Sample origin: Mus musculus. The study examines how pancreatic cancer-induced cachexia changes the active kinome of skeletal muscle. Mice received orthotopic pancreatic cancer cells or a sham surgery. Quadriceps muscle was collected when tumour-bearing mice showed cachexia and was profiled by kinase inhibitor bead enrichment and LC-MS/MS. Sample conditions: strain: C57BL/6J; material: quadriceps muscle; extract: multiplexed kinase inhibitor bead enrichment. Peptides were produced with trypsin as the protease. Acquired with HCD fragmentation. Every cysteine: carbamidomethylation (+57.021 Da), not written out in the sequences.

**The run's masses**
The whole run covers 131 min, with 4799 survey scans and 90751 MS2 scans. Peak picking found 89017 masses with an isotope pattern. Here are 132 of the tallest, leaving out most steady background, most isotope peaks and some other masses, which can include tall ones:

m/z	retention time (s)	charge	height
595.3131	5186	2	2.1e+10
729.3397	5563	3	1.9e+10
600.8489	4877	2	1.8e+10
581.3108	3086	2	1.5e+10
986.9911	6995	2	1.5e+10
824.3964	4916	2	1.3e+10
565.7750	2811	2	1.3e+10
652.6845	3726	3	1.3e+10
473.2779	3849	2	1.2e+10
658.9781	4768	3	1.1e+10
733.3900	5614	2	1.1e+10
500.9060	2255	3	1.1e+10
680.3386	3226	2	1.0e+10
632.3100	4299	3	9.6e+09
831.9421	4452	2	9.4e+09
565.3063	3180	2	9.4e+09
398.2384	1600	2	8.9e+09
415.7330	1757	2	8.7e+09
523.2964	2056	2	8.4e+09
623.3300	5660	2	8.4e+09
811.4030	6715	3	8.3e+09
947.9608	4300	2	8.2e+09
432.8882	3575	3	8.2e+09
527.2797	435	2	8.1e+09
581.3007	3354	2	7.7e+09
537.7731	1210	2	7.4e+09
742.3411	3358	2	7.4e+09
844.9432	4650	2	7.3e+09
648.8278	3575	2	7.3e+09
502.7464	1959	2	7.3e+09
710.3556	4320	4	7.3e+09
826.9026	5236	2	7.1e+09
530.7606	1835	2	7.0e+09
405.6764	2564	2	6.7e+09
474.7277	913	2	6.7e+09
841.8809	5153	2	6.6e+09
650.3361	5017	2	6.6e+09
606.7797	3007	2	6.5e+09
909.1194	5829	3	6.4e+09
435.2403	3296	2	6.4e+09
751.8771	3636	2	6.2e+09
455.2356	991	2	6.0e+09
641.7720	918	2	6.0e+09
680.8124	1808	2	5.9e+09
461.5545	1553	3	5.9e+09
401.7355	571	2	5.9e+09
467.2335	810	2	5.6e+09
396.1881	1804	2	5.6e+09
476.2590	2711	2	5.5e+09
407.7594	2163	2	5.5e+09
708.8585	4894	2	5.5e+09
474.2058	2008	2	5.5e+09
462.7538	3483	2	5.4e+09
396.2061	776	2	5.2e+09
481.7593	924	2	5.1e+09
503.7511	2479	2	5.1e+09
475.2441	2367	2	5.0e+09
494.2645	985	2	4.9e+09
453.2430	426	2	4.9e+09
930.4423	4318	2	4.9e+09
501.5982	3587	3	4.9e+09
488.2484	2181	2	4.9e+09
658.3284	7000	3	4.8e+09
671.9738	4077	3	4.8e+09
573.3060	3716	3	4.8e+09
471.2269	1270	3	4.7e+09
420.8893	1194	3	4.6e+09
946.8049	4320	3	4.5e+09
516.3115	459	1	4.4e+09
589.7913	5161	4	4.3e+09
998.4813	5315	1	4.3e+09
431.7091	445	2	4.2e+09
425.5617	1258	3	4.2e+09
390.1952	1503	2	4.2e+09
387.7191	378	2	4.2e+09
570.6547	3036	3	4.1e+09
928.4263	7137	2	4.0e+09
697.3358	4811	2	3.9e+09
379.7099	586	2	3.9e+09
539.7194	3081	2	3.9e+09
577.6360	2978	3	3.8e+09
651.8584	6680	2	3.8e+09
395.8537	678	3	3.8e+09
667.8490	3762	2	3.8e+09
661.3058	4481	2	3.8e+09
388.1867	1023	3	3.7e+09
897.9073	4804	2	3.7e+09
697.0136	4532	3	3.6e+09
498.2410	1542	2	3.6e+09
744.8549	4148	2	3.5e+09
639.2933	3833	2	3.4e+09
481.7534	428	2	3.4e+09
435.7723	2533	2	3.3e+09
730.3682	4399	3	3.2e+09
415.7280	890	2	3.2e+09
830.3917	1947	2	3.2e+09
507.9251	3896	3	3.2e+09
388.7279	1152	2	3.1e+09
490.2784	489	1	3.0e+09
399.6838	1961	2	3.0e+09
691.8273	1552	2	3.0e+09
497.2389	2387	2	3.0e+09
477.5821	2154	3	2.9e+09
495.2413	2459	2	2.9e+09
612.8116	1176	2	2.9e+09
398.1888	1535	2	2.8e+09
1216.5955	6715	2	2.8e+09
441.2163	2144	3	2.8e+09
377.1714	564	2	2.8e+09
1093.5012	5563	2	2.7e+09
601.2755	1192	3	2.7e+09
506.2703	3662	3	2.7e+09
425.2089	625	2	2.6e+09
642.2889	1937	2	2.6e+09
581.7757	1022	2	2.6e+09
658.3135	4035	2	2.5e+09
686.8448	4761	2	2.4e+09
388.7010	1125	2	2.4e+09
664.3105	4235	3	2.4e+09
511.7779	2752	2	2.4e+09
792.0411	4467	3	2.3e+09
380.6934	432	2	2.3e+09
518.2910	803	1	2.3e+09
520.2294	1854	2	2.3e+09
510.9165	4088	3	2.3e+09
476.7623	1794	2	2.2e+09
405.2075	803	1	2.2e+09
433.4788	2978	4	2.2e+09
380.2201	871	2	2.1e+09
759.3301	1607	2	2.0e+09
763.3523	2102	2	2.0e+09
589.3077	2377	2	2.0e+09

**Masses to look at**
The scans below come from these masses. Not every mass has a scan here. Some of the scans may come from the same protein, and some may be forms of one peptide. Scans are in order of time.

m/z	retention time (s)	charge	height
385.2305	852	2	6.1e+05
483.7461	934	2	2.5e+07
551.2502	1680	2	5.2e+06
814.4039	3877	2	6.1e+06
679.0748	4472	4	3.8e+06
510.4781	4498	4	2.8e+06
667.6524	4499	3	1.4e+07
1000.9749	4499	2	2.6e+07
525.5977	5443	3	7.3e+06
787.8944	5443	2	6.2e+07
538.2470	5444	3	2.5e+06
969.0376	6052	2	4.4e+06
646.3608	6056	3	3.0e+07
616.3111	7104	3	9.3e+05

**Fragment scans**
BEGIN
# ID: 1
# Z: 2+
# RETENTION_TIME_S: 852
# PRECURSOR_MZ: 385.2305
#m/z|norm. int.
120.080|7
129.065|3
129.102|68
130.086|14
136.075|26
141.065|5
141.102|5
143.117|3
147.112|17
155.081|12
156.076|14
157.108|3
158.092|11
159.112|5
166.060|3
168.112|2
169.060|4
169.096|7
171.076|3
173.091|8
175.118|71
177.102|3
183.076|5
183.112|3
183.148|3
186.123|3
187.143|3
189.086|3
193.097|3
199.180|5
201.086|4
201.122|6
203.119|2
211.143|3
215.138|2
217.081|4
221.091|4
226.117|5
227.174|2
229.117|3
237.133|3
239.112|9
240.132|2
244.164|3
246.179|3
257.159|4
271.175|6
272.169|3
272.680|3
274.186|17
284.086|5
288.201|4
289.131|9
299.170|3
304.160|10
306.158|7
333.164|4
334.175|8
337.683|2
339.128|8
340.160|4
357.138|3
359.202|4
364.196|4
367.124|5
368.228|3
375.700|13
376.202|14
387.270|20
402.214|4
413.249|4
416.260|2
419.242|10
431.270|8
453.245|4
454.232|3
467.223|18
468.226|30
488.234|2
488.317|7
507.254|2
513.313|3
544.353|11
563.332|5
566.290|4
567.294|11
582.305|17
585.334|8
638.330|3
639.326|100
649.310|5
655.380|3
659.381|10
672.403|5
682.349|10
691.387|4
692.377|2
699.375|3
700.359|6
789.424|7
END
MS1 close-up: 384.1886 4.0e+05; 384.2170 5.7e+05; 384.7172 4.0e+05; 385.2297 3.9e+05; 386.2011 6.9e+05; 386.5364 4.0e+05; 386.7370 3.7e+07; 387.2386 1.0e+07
Best match: PQNLAVK
P(correct): 65%
Not ruled out: another sequence or form (35%)
Peaks accounted for:
y1: 147.112
y2: 246.179
y5: 544.353
y5++: 272.680
y6: 672.403
b2: 226.117
b3: 340.160
b4: 453.245
y1-H2O: 129.102
y1-NH3: 130.086
y6-NH3: 655.380
b5-NH3: 507.254

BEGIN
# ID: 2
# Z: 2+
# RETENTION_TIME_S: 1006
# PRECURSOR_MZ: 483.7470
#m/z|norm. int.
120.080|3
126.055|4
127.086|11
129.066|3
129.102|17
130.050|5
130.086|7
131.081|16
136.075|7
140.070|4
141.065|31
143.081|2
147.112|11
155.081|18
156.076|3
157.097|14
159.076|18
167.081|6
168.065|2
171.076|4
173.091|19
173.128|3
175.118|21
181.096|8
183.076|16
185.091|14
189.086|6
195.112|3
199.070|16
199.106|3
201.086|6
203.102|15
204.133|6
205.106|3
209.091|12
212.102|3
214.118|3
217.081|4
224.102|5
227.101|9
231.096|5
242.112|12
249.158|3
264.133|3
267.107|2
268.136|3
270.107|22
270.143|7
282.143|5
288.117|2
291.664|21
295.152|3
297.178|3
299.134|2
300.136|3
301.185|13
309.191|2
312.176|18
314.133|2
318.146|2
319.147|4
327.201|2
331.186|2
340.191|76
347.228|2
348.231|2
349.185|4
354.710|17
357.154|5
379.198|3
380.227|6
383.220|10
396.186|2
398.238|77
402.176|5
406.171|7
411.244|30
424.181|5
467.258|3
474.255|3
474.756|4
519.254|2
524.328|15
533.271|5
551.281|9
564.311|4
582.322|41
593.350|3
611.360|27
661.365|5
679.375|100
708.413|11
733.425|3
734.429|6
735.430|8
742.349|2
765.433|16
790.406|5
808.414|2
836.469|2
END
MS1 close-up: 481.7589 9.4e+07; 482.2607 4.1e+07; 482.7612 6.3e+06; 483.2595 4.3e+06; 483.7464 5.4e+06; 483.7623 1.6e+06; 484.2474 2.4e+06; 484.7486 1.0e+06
Best match: ASEPPSPPGK
P(correct): 99%
Peaks accounted for:
y1: 147.112
y2: 204.133
y3: 301.185
y4: 398.238
y6: 582.322
y6++: 291.664
y7: 679.375
y7++: 340.191
y8: 808.414
b2: 159.076
b3: 288.117
y1-H2O: 129.102
y1-NH3: 130.086
y4-H2O: 380.227
y5-H2O: 467.258
y6-H2O: 564.311
y7-H2O: 661.365
y7-H2O++: 331.186
y8-H2O: 790.406
b2-H2O: 141.065
b3-H2O: 270.107
a2: 131.081
int. PG-CO: 127.086
int. PG: 155.081
int. PS-CO: 157.097
int. PS-H2O: 167.081
int. PS: 185.091
int. SE-CO: 189.086
int. PP: 195.112
int. SE-H2O: 199.070
int. EP-CO: 199.106
int. EP-H2O: 209.091
int. SE: 217.081
int. EP: 227.101
int. PPS-H2O: 264.133
int. PPS: 282.143
int. SEP: 314.133
int. PPSP: 379.198
int. PPSPPG: 533.271

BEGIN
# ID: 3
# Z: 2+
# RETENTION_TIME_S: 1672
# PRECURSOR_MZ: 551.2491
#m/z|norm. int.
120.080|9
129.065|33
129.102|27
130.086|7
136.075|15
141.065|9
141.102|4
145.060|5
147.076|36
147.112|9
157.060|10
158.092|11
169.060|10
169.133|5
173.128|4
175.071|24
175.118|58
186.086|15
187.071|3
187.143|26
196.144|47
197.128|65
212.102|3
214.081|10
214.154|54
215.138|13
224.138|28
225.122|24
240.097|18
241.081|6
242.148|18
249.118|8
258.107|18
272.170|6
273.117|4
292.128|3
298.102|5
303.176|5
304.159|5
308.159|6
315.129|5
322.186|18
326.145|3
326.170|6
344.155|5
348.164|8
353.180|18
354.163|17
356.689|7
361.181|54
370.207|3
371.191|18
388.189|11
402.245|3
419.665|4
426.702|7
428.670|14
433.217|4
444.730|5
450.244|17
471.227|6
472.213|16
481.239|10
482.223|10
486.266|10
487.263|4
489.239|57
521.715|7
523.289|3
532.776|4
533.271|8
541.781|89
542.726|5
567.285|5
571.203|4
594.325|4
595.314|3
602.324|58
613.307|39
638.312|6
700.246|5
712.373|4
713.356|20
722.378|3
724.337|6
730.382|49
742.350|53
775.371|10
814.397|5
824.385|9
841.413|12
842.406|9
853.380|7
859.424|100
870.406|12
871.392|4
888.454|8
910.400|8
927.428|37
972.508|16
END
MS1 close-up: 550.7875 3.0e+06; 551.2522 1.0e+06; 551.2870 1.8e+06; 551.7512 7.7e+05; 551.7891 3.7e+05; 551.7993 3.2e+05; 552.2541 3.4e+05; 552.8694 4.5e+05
Best match: SSGQEYQFR
P(correct): 99%
Peaks accounted for:
y1: 175.118
y2: 322.186
y3: 450.244
y4: 613.307
y5: 742.350
y6: 870.406
y7: 927.428
b2: 175.071
y1-NH3: 158.092
y3-NH3: 433.217
y5-H2O: 724.337
y6-NH3: 853.380
y6-H2O++: 426.702
y7-NH3: 910.400
b2-H2O: 157.060
b3-H2O: 214.081
a2: 147.076
int. SGQ: 273.117
int. GQE: 315.129
imm F: 120.080
imm Y: 136.075

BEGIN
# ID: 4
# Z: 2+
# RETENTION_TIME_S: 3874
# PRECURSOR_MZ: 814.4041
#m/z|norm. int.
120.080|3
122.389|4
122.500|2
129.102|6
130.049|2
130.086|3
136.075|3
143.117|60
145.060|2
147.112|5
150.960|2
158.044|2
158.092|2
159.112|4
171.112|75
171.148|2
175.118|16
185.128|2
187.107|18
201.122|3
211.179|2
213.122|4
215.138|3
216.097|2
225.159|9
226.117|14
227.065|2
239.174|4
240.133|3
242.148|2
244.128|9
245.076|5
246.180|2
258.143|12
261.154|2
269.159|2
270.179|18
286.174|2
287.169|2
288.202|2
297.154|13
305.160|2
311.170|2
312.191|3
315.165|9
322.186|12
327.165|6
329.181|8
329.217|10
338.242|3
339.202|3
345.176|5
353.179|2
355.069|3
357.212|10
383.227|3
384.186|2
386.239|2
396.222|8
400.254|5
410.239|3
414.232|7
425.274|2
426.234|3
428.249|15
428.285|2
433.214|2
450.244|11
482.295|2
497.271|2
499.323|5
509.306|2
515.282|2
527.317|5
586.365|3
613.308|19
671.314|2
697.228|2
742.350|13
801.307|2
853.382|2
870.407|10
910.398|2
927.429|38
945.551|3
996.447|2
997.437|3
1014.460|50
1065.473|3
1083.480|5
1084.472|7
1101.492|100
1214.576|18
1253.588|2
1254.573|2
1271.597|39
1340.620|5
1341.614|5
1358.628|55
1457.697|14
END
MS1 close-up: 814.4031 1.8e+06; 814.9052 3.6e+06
Compared with scan 3, the neutral mass is about 526.31 Da heavier. The peaks in common include scan 3's y1, y2, y3, y4, y5, y6 and y7.
Best match: AVVSGLSSGQEYQFR
P(correct): 99%
Peaks accounted for:
y1: 175.118
y2: 322.186
y3: 450.244
y4: 613.308
y5: 742.350
y6: 870.407
y7: 927.429
y8: 1014.460
y9: 1101.492
y10: 1214.576
y11: 1271.597
y12: 1358.628
y13: 1457.697
b2: 171.112
b3: 270.179
b4: 357.212
b5: 414.232
b6: 527.317
y1-NH3: 158.092
y2-NH3: 305.160
y3-NH3: 433.214
y6-NH3: 853.382
y7-NH3: 910.398
y8-H2O: 996.447
y8-NH3: 997.437
y9-H2O: 1083.480
y9-NH3: 1084.472
y11-H2O: 1253.588
y11-NH3: 1254.573
y12-H2O: 1340.620
b4-H2O: 339.202
b5-H2O: 396.222
b6-H2O: 509.306
a2: 143.117
a4: 329.217
a5: 386.239
a6: 499.323
int. SG: 145.060
int. VS-CO: 159.112
int. VS: 187.107
int. LS: 201.122
int. VSG-H2O: 226.117
int. SGL-H2O: 240.133
int. VSG: 244.128
int. SGL: 258.143
int. VVS: 286.174
int. SGLS: 345.176
imm F: 120.080
imm Y: 136.075
y12-H2O iso1: 1341.614

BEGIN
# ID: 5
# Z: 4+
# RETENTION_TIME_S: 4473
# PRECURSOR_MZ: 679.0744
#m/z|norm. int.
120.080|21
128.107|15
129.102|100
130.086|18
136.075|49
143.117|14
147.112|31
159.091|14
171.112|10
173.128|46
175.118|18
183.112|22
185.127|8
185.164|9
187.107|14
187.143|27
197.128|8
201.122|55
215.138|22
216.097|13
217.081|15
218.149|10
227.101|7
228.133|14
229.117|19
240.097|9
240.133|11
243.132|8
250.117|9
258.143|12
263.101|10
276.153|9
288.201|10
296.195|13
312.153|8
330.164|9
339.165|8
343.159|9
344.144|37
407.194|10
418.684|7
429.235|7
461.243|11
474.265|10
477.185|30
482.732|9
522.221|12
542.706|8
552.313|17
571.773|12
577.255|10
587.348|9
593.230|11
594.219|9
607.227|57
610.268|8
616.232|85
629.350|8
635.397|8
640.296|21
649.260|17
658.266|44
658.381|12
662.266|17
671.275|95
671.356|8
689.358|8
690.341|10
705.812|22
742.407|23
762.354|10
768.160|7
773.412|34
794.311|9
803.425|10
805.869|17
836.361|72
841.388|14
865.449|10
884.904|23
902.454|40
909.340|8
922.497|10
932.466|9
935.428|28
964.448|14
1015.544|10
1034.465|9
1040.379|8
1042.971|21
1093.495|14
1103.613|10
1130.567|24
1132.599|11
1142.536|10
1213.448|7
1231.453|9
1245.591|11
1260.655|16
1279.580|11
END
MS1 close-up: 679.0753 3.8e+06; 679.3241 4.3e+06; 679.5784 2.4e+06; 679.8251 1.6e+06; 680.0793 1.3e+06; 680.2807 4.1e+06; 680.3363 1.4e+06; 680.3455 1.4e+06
Best match: VTLTDVSQTSASLMWEKPEHD(-h2o)GGSR
P(correct): 60%
Not ruled out: VTLTDVSQTSASLMWEKPEHDGGS(-h2o)R (25%); another sequence or form (15%)
These differ only in where the modification sits.
Peaks accounted for (top candidate):
y1: 175.118
y6: 610.268
y8: 836.361
y8++: 418.684
y9: 964.448
y9++: 482.732
y10: 1093.495
y11: 1279.580
y11++: 640.296
y12++: 705.812
y13++: 762.354
y14++: 805.869
y15++: 841.388
y16++: 884.904
y17++: 935.428
y19++: 1042.971
b2: 201.122
b6: 629.350
y19-NH3++: 1034.465
b2-H2O: 183.112
b3-H2O: 296.195
a2: 173.128
int. LTD-H2O: 312.153
int. LTD: 330.164
int. LTDV: 429.235
imm W: 159.091

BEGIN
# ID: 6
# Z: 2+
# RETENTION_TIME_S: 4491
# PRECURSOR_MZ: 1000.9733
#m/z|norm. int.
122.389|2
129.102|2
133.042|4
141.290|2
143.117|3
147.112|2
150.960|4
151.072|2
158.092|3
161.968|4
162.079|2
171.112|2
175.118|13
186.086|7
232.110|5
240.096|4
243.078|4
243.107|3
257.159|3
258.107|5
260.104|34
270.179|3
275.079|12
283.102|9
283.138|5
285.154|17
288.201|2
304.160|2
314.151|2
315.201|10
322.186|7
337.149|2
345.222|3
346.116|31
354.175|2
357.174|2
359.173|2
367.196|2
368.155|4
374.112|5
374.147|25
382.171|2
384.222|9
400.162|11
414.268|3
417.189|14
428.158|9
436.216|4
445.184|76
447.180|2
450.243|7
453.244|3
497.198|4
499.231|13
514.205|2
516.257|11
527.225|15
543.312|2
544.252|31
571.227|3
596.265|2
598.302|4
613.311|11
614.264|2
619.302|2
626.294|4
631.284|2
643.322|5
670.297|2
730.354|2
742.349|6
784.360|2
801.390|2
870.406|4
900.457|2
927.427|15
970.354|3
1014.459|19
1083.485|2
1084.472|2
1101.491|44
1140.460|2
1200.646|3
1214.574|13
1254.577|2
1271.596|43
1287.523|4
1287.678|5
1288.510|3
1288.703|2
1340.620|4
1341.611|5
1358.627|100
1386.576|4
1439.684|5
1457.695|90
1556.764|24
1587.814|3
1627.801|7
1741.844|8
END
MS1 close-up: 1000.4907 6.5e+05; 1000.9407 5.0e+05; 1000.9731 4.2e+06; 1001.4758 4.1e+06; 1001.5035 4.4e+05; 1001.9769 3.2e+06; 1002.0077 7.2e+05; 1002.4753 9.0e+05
Compared with scan 4, this peptide measures about 373.14 Da heavier. Recurring here: scan 4's y6, y7, y8, y9, y10, y11, y12 and y13. Moved by the same mass: scan 4's b2 to 544.252 (b5 here), b3 to 643.322 (b6 here), b4 to 730.354 (b7 here), b6 to 900.457 (b9 here).
Best match: VCNAVVSGLSSGQEYQFR
P(correct): 99%
Peaks accounted for:
y1: 175.118
y2: 322.186
y3: 450.243
y4: 613.311
y5: 742.349
y6: 870.406
y7: 927.427
y8: 1014.459
y9: 1101.491
y10: 1214.574
y11: 1271.596
y12: 1358.627
y13: 1457.695
y14: 1556.764
y15: 1627.801
y16: 1741.844
b2: 260.104
b3: 374.147
b4: 445.184
b5: 544.252
b6: 643.322
b7: 730.354
b9: 900.457
y1-NH3: 158.092
y9-H2O: 1083.485
y9-NH3: 1084.472
y11-NH3: 1254.577
y12-H2O: 1340.620
y12-NH3: 1341.611
y13-H2O: 1439.684
b4-NH3: 428.158
b5-NH3: 527.225
b6-NH3: 626.294
a2: 232.110
a4: 417.189
a5: 516.257
int. AV-CO: 143.117
int. AV: 171.112
int. NA: 186.086
int. QE-H2O: 240.096
int. QE: 258.107
int. AVV: 270.179
int. CN: 275.079
int. NAV: 285.154
int. CNA: 346.116
int. NAVV: 384.222
imm C(cam): 133.042
Likely interfering peptide: ATNQGGSVSGTASLEVEVPAK, charge 2, m/z 1001.50; its peaks: y1 147.112, y3 315.201, y4 414.268, y5 543.312, y12 1200.646, y13 1287.678, y17 1587.814

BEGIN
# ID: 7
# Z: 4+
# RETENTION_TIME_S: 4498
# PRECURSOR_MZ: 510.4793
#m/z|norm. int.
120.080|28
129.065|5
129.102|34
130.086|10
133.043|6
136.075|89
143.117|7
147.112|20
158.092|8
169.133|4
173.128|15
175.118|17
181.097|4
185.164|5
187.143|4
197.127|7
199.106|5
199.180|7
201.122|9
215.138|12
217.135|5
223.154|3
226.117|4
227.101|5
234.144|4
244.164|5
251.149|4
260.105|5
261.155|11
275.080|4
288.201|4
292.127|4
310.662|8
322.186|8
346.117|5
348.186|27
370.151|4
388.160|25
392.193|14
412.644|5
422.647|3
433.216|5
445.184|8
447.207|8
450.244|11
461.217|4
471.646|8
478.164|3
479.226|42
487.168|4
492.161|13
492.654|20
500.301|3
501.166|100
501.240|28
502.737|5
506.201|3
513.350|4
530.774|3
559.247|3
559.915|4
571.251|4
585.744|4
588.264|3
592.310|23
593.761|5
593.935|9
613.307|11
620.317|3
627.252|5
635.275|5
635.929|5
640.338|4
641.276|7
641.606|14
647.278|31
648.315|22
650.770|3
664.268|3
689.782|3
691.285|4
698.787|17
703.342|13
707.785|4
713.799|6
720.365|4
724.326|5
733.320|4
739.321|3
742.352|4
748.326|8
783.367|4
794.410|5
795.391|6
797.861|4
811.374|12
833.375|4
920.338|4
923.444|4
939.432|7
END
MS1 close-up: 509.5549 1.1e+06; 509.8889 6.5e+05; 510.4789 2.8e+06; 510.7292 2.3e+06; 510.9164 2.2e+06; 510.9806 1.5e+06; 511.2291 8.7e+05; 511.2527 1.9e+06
Against scan 6, this peptide measures about 37.96 Da heavier. The peaks in common include scan 6's b2, b4, y1, y2, y3 and y4.
Best match: VCNAVVSGLSSGQEYQFR plus a potassium ion in place of a proton (+37.956 Da), site not determined
P(correct): 75%
Not ruled out: another sequence or form (25%)
Peaks accounted for:
y1: 175.118
y2: 322.186
y3: 450.244
y4: 613.307
y12++: 698.787
y13++: 748.326
y14++: 797.861
y15++: 833.375
b2: 260.105
b4: 445.184
y1-NH3: 158.092
y3-NH3: 433.216
y12-H2O++: 689.782
y13-H2O++: 739.321
int. CNA: 346.117
imm F: 120.080
imm C(cam): 133.043
imm Y: 136.075

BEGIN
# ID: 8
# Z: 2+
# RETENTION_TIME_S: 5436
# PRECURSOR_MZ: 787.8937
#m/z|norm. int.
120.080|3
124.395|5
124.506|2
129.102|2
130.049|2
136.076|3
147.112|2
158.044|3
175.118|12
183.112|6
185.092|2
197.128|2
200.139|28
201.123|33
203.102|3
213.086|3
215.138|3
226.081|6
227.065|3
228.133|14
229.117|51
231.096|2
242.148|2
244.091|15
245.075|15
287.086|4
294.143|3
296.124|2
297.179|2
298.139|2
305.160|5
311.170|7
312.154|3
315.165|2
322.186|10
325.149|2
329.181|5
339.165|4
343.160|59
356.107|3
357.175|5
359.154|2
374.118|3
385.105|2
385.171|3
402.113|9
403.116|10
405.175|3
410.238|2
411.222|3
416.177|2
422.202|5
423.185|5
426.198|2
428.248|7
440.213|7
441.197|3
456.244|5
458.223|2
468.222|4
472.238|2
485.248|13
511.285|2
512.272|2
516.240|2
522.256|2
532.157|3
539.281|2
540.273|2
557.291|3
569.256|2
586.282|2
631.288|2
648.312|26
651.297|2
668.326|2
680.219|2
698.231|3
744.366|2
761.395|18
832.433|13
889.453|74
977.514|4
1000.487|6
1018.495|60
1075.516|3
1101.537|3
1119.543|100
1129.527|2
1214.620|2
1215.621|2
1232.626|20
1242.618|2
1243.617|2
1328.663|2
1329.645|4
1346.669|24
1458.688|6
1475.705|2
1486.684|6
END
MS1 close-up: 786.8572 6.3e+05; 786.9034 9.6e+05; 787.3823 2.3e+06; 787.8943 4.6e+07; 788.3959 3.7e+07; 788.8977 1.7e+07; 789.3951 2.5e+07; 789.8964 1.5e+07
Best match: VENLTEGAIYYFR
P(correct): 99%
Peaks accounted for:
y1: 175.118
y2: 322.186
y3: 485.248
y4: 648.312
y5: 761.395
y6: 832.433
y7: 889.453
y8: 1018.495
y9: 1119.543
y10: 1232.626
y11: 1346.669
y12: 1475.705
b2: 229.117
b3: 343.160
b4: 456.244
b5: 557.291
y2-NH3: 305.160
y3-NH3: 468.222
y4-NH3: 631.288
y5-NH3: 744.366
y8-H2O: 1000.487
y9-H2O: 1101.537
y10-H2O: 1214.620
y11-H2O: 1328.663
y11-NH3: 1329.645
y12-NH3: 1458.688
b3-H2O: 325.149
b5-H2O: 539.281
b6-H2O: 668.326
a2: 201.123
a3: 315.165
a4: 428.248
int. LT-H2O: 197.128
int. NL-CO: 200.139
int. TE-CO: 203.102
int. TE-H2O: 213.086
int. LT: 215.138
int. EN-H2O: 226.081
int. NL: 228.133
int. TE: 231.096
int. GAI: 242.148
int. EN: 244.091
int. NLT-H2O: 311.170
int. NLT: 329.181
int. ENL-H2O: 339.165
int. ENL: 357.175
int. TEGA: 359.154
int. ENLT: 458.223
imm F: 120.080
imm Y: 136.076
y10-H2O iso1: 1215.621

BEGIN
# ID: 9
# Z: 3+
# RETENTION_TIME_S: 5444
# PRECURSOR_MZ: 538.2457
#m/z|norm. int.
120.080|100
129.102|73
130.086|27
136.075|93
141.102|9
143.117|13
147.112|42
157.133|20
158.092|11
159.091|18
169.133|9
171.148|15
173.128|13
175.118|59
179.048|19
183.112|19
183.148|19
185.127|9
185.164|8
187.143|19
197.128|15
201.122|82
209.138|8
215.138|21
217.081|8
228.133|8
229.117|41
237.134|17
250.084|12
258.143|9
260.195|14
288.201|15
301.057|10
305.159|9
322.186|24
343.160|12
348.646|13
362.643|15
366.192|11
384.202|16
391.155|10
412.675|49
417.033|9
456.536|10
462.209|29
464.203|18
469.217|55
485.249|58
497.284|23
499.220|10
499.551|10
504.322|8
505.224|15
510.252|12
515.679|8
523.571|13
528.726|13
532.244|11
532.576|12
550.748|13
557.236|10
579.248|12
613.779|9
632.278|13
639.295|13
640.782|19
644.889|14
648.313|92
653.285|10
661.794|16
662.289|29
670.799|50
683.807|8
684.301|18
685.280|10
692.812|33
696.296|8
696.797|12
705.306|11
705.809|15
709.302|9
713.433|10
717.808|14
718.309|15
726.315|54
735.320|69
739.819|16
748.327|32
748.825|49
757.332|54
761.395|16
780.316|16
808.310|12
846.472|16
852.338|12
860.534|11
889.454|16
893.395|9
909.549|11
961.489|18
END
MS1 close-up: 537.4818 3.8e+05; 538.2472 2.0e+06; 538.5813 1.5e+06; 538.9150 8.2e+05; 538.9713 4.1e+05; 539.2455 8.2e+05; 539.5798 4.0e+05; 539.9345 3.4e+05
Relative to scan 8, the neutral mass is about 37.94 Da heavier. The peaks in common include that scan's b2, b3, y1, y2, y3, y4, y5 and y7.
Best match: VENLTEGAIYYFR with a calcium ion in place of two protons (+37.947 Da) (unlocalised)
P(correct): 90%
Peaks accounted for:
y1: 175.118
y2: 322.186
y3: 485.249
y4: 648.313
y5: 761.395
y7: 889.454
y8++: 528.726
y9++: 579.248
y11++: 692.812
y11+++: 462.209
y12++: 757.332
y12+++: 505.224
b2: 229.117
b3: 343.160
b8: 852.338
y1-NH3: 158.092
y2-NH3: 305.159
y11-H2O++: 683.807
y11-NH3++: 684.301
y12-H2O++: 748.327
y12-NH3++: 748.825
a2: 201.122
parent-H2O+++: 532.244
parent-NH3+++: 532.576
imm F: 120.080
imm Y: 136.075

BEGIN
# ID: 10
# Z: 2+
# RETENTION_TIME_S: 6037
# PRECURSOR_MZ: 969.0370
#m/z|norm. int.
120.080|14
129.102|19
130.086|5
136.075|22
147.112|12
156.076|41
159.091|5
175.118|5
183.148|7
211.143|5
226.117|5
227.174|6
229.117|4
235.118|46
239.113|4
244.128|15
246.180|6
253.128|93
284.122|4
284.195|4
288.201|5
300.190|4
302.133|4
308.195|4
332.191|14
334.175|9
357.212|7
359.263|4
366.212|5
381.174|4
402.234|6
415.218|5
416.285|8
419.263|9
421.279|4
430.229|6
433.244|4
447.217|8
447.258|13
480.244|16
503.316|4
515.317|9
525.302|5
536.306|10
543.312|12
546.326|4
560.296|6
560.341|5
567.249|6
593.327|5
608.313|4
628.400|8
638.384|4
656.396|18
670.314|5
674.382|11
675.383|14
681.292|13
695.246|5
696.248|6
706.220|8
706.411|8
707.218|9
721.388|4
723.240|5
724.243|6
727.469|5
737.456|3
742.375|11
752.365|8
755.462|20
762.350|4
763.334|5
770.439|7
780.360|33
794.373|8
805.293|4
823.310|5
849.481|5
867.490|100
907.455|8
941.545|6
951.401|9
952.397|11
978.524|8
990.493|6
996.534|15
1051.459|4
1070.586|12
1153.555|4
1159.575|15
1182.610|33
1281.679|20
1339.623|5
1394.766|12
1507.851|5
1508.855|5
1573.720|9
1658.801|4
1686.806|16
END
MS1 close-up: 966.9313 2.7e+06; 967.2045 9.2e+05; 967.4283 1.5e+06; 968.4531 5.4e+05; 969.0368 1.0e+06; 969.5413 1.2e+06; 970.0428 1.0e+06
Best match: KDSVLLVWEPPIIDGGAK
P(correct): 99%
Peaks accounted for:
y1: 147.112
y4: 332.191
y5: 447.217
y6: 560.296
y8: 770.439
y9: 867.490
y10: 996.534
y11: 1182.610
y12: 1281.679
y13: 1394.766
y14: 1507.851
b2: 244.128
b4: 430.229
b5: 543.312
b6: 656.396
b7: 755.462
b8: 941.545
b9: 1070.586
y1-H2O: 129.102
y1-NH3: 130.086
y9-H2O: 849.481
y10-H2O: 978.524
b2-H2O: 226.117
b5-H2O: 525.302
b6-H2O: 638.384
b7-H2O: 737.456
a4: 402.234
a5: 515.317
a6: 628.400
a7: 727.469
int. DSV-H2O: 284.122
int. SVL: 300.190
int. DSV: 302.133
int. PPI: 308.195
int. DSVL: 415.218
int. PPII: 421.279
int. PPIID: 536.306
int. PPIIDG: 593.327
imm W: 159.091
y14 iso1: 1508.855

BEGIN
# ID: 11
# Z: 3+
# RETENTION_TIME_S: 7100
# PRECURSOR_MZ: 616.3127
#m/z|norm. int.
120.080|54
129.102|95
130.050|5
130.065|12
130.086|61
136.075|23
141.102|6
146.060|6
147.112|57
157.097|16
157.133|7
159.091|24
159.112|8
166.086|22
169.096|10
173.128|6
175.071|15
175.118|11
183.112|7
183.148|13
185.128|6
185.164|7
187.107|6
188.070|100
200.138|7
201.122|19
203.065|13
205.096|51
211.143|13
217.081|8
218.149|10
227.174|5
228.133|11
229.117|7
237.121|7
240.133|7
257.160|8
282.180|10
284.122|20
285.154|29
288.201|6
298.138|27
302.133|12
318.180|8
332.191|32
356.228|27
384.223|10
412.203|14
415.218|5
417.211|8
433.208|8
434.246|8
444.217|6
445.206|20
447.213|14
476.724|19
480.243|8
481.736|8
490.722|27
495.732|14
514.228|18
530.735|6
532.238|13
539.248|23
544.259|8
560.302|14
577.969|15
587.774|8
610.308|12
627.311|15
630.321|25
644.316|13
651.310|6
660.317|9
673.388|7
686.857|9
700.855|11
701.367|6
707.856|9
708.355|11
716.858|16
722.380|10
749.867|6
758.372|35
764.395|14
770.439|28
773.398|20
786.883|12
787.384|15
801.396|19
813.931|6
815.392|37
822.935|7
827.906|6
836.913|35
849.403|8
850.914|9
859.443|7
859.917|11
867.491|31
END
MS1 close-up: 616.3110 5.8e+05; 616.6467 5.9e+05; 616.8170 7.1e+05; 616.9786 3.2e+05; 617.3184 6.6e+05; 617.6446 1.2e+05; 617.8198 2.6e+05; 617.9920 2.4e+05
Against scan 10, this peptide measures about 90.14 Da lighter. Recurring here: scan 10's y1, y4, y5, y6, y8 and y9.
Best match: DSVLLVWEPPIIDGGAK + a calcium ion in place of two protons (+37.947 Da) (site open)
P(correct): 90%
Peaks accounted for:
y1: 147.112
y2: 218.149
y4: 332.191
y5: 447.213
y6: 560.302
y7: 673.388
y8: 770.439
y9: 867.491
y9++: 434.246
y12++: 660.317
y13++: 716.858
y14++: 773.398
y15++: 822.935
y16+++: 577.969
b2: 203.065
b3: 302.133
b4: 415.218
y1-H2O: 129.102
y1-NH3: 130.086
y2-H2O: 200.138
y2-NH3: 201.122
y3-H2O: 257.160
y12-H2O++: 651.310
y13-H2O++: 707.856
y14-H2O++: 764.395
y15-H2O++: 813.931
b3-H2O: 284.122
a2: 175.071
parent-H2O+++: 610.308
imm W: 159.091
y13-H2O++ iso1: 708.355

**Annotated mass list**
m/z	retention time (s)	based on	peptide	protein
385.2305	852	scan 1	PQNLAVK (uncertain)	Ttn, if the peptide is right
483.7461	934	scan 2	ASEPPSPPGK	Ttn
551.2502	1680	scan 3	SSGQEYQFR	Ttn
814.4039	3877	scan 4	AVVSGLSSGQEYQFR	Ttn
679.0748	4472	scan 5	VTLTDVSQTSASLMWEKPEHD(-h2o)GGSR (site uncertain)	Ttn
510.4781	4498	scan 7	VCNAVVSGLSSGQEYQFR with a potassium ion in place of a proton (+37.956 Da); the site is not settled (uncertain)	Ttn, if the peptide is right
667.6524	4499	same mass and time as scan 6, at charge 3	VCNAVVSGLSSGQEYQFR	Ttn
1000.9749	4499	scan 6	VCNAVVSGLSSGQEYQFR	Ttn
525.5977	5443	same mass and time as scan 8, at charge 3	VENLTEGAIYYFR	Ttn
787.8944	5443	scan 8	VENLTEGAIYYFR	Ttn
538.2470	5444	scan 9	VENLTEGAIYYFR with a calcium ion in place of two protons (+37.947 Da) (unlocalised)	Ttn
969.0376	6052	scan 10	KDSVLLVWEPPIIDGGAK	Ttn
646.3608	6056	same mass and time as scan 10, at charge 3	KDSVLLVWEPPIIDGGAK	Ttn
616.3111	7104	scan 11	DSVLLVWEPPIIDGGAK, carrying a calcium ion in place of two protons (+37.947 Da) at an undetermined site	Ttn

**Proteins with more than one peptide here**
- Scans 2, 3, 4, 5, 6, 8, 9, 10 and 11: 8 peptides of Titin (Ttn, A2ASS6). These scans cover residues 25918-25935, 25965-25977, 25998-26032 and 26056-26073 of its 35213 residues. Scans 1 and 7 may belong here too.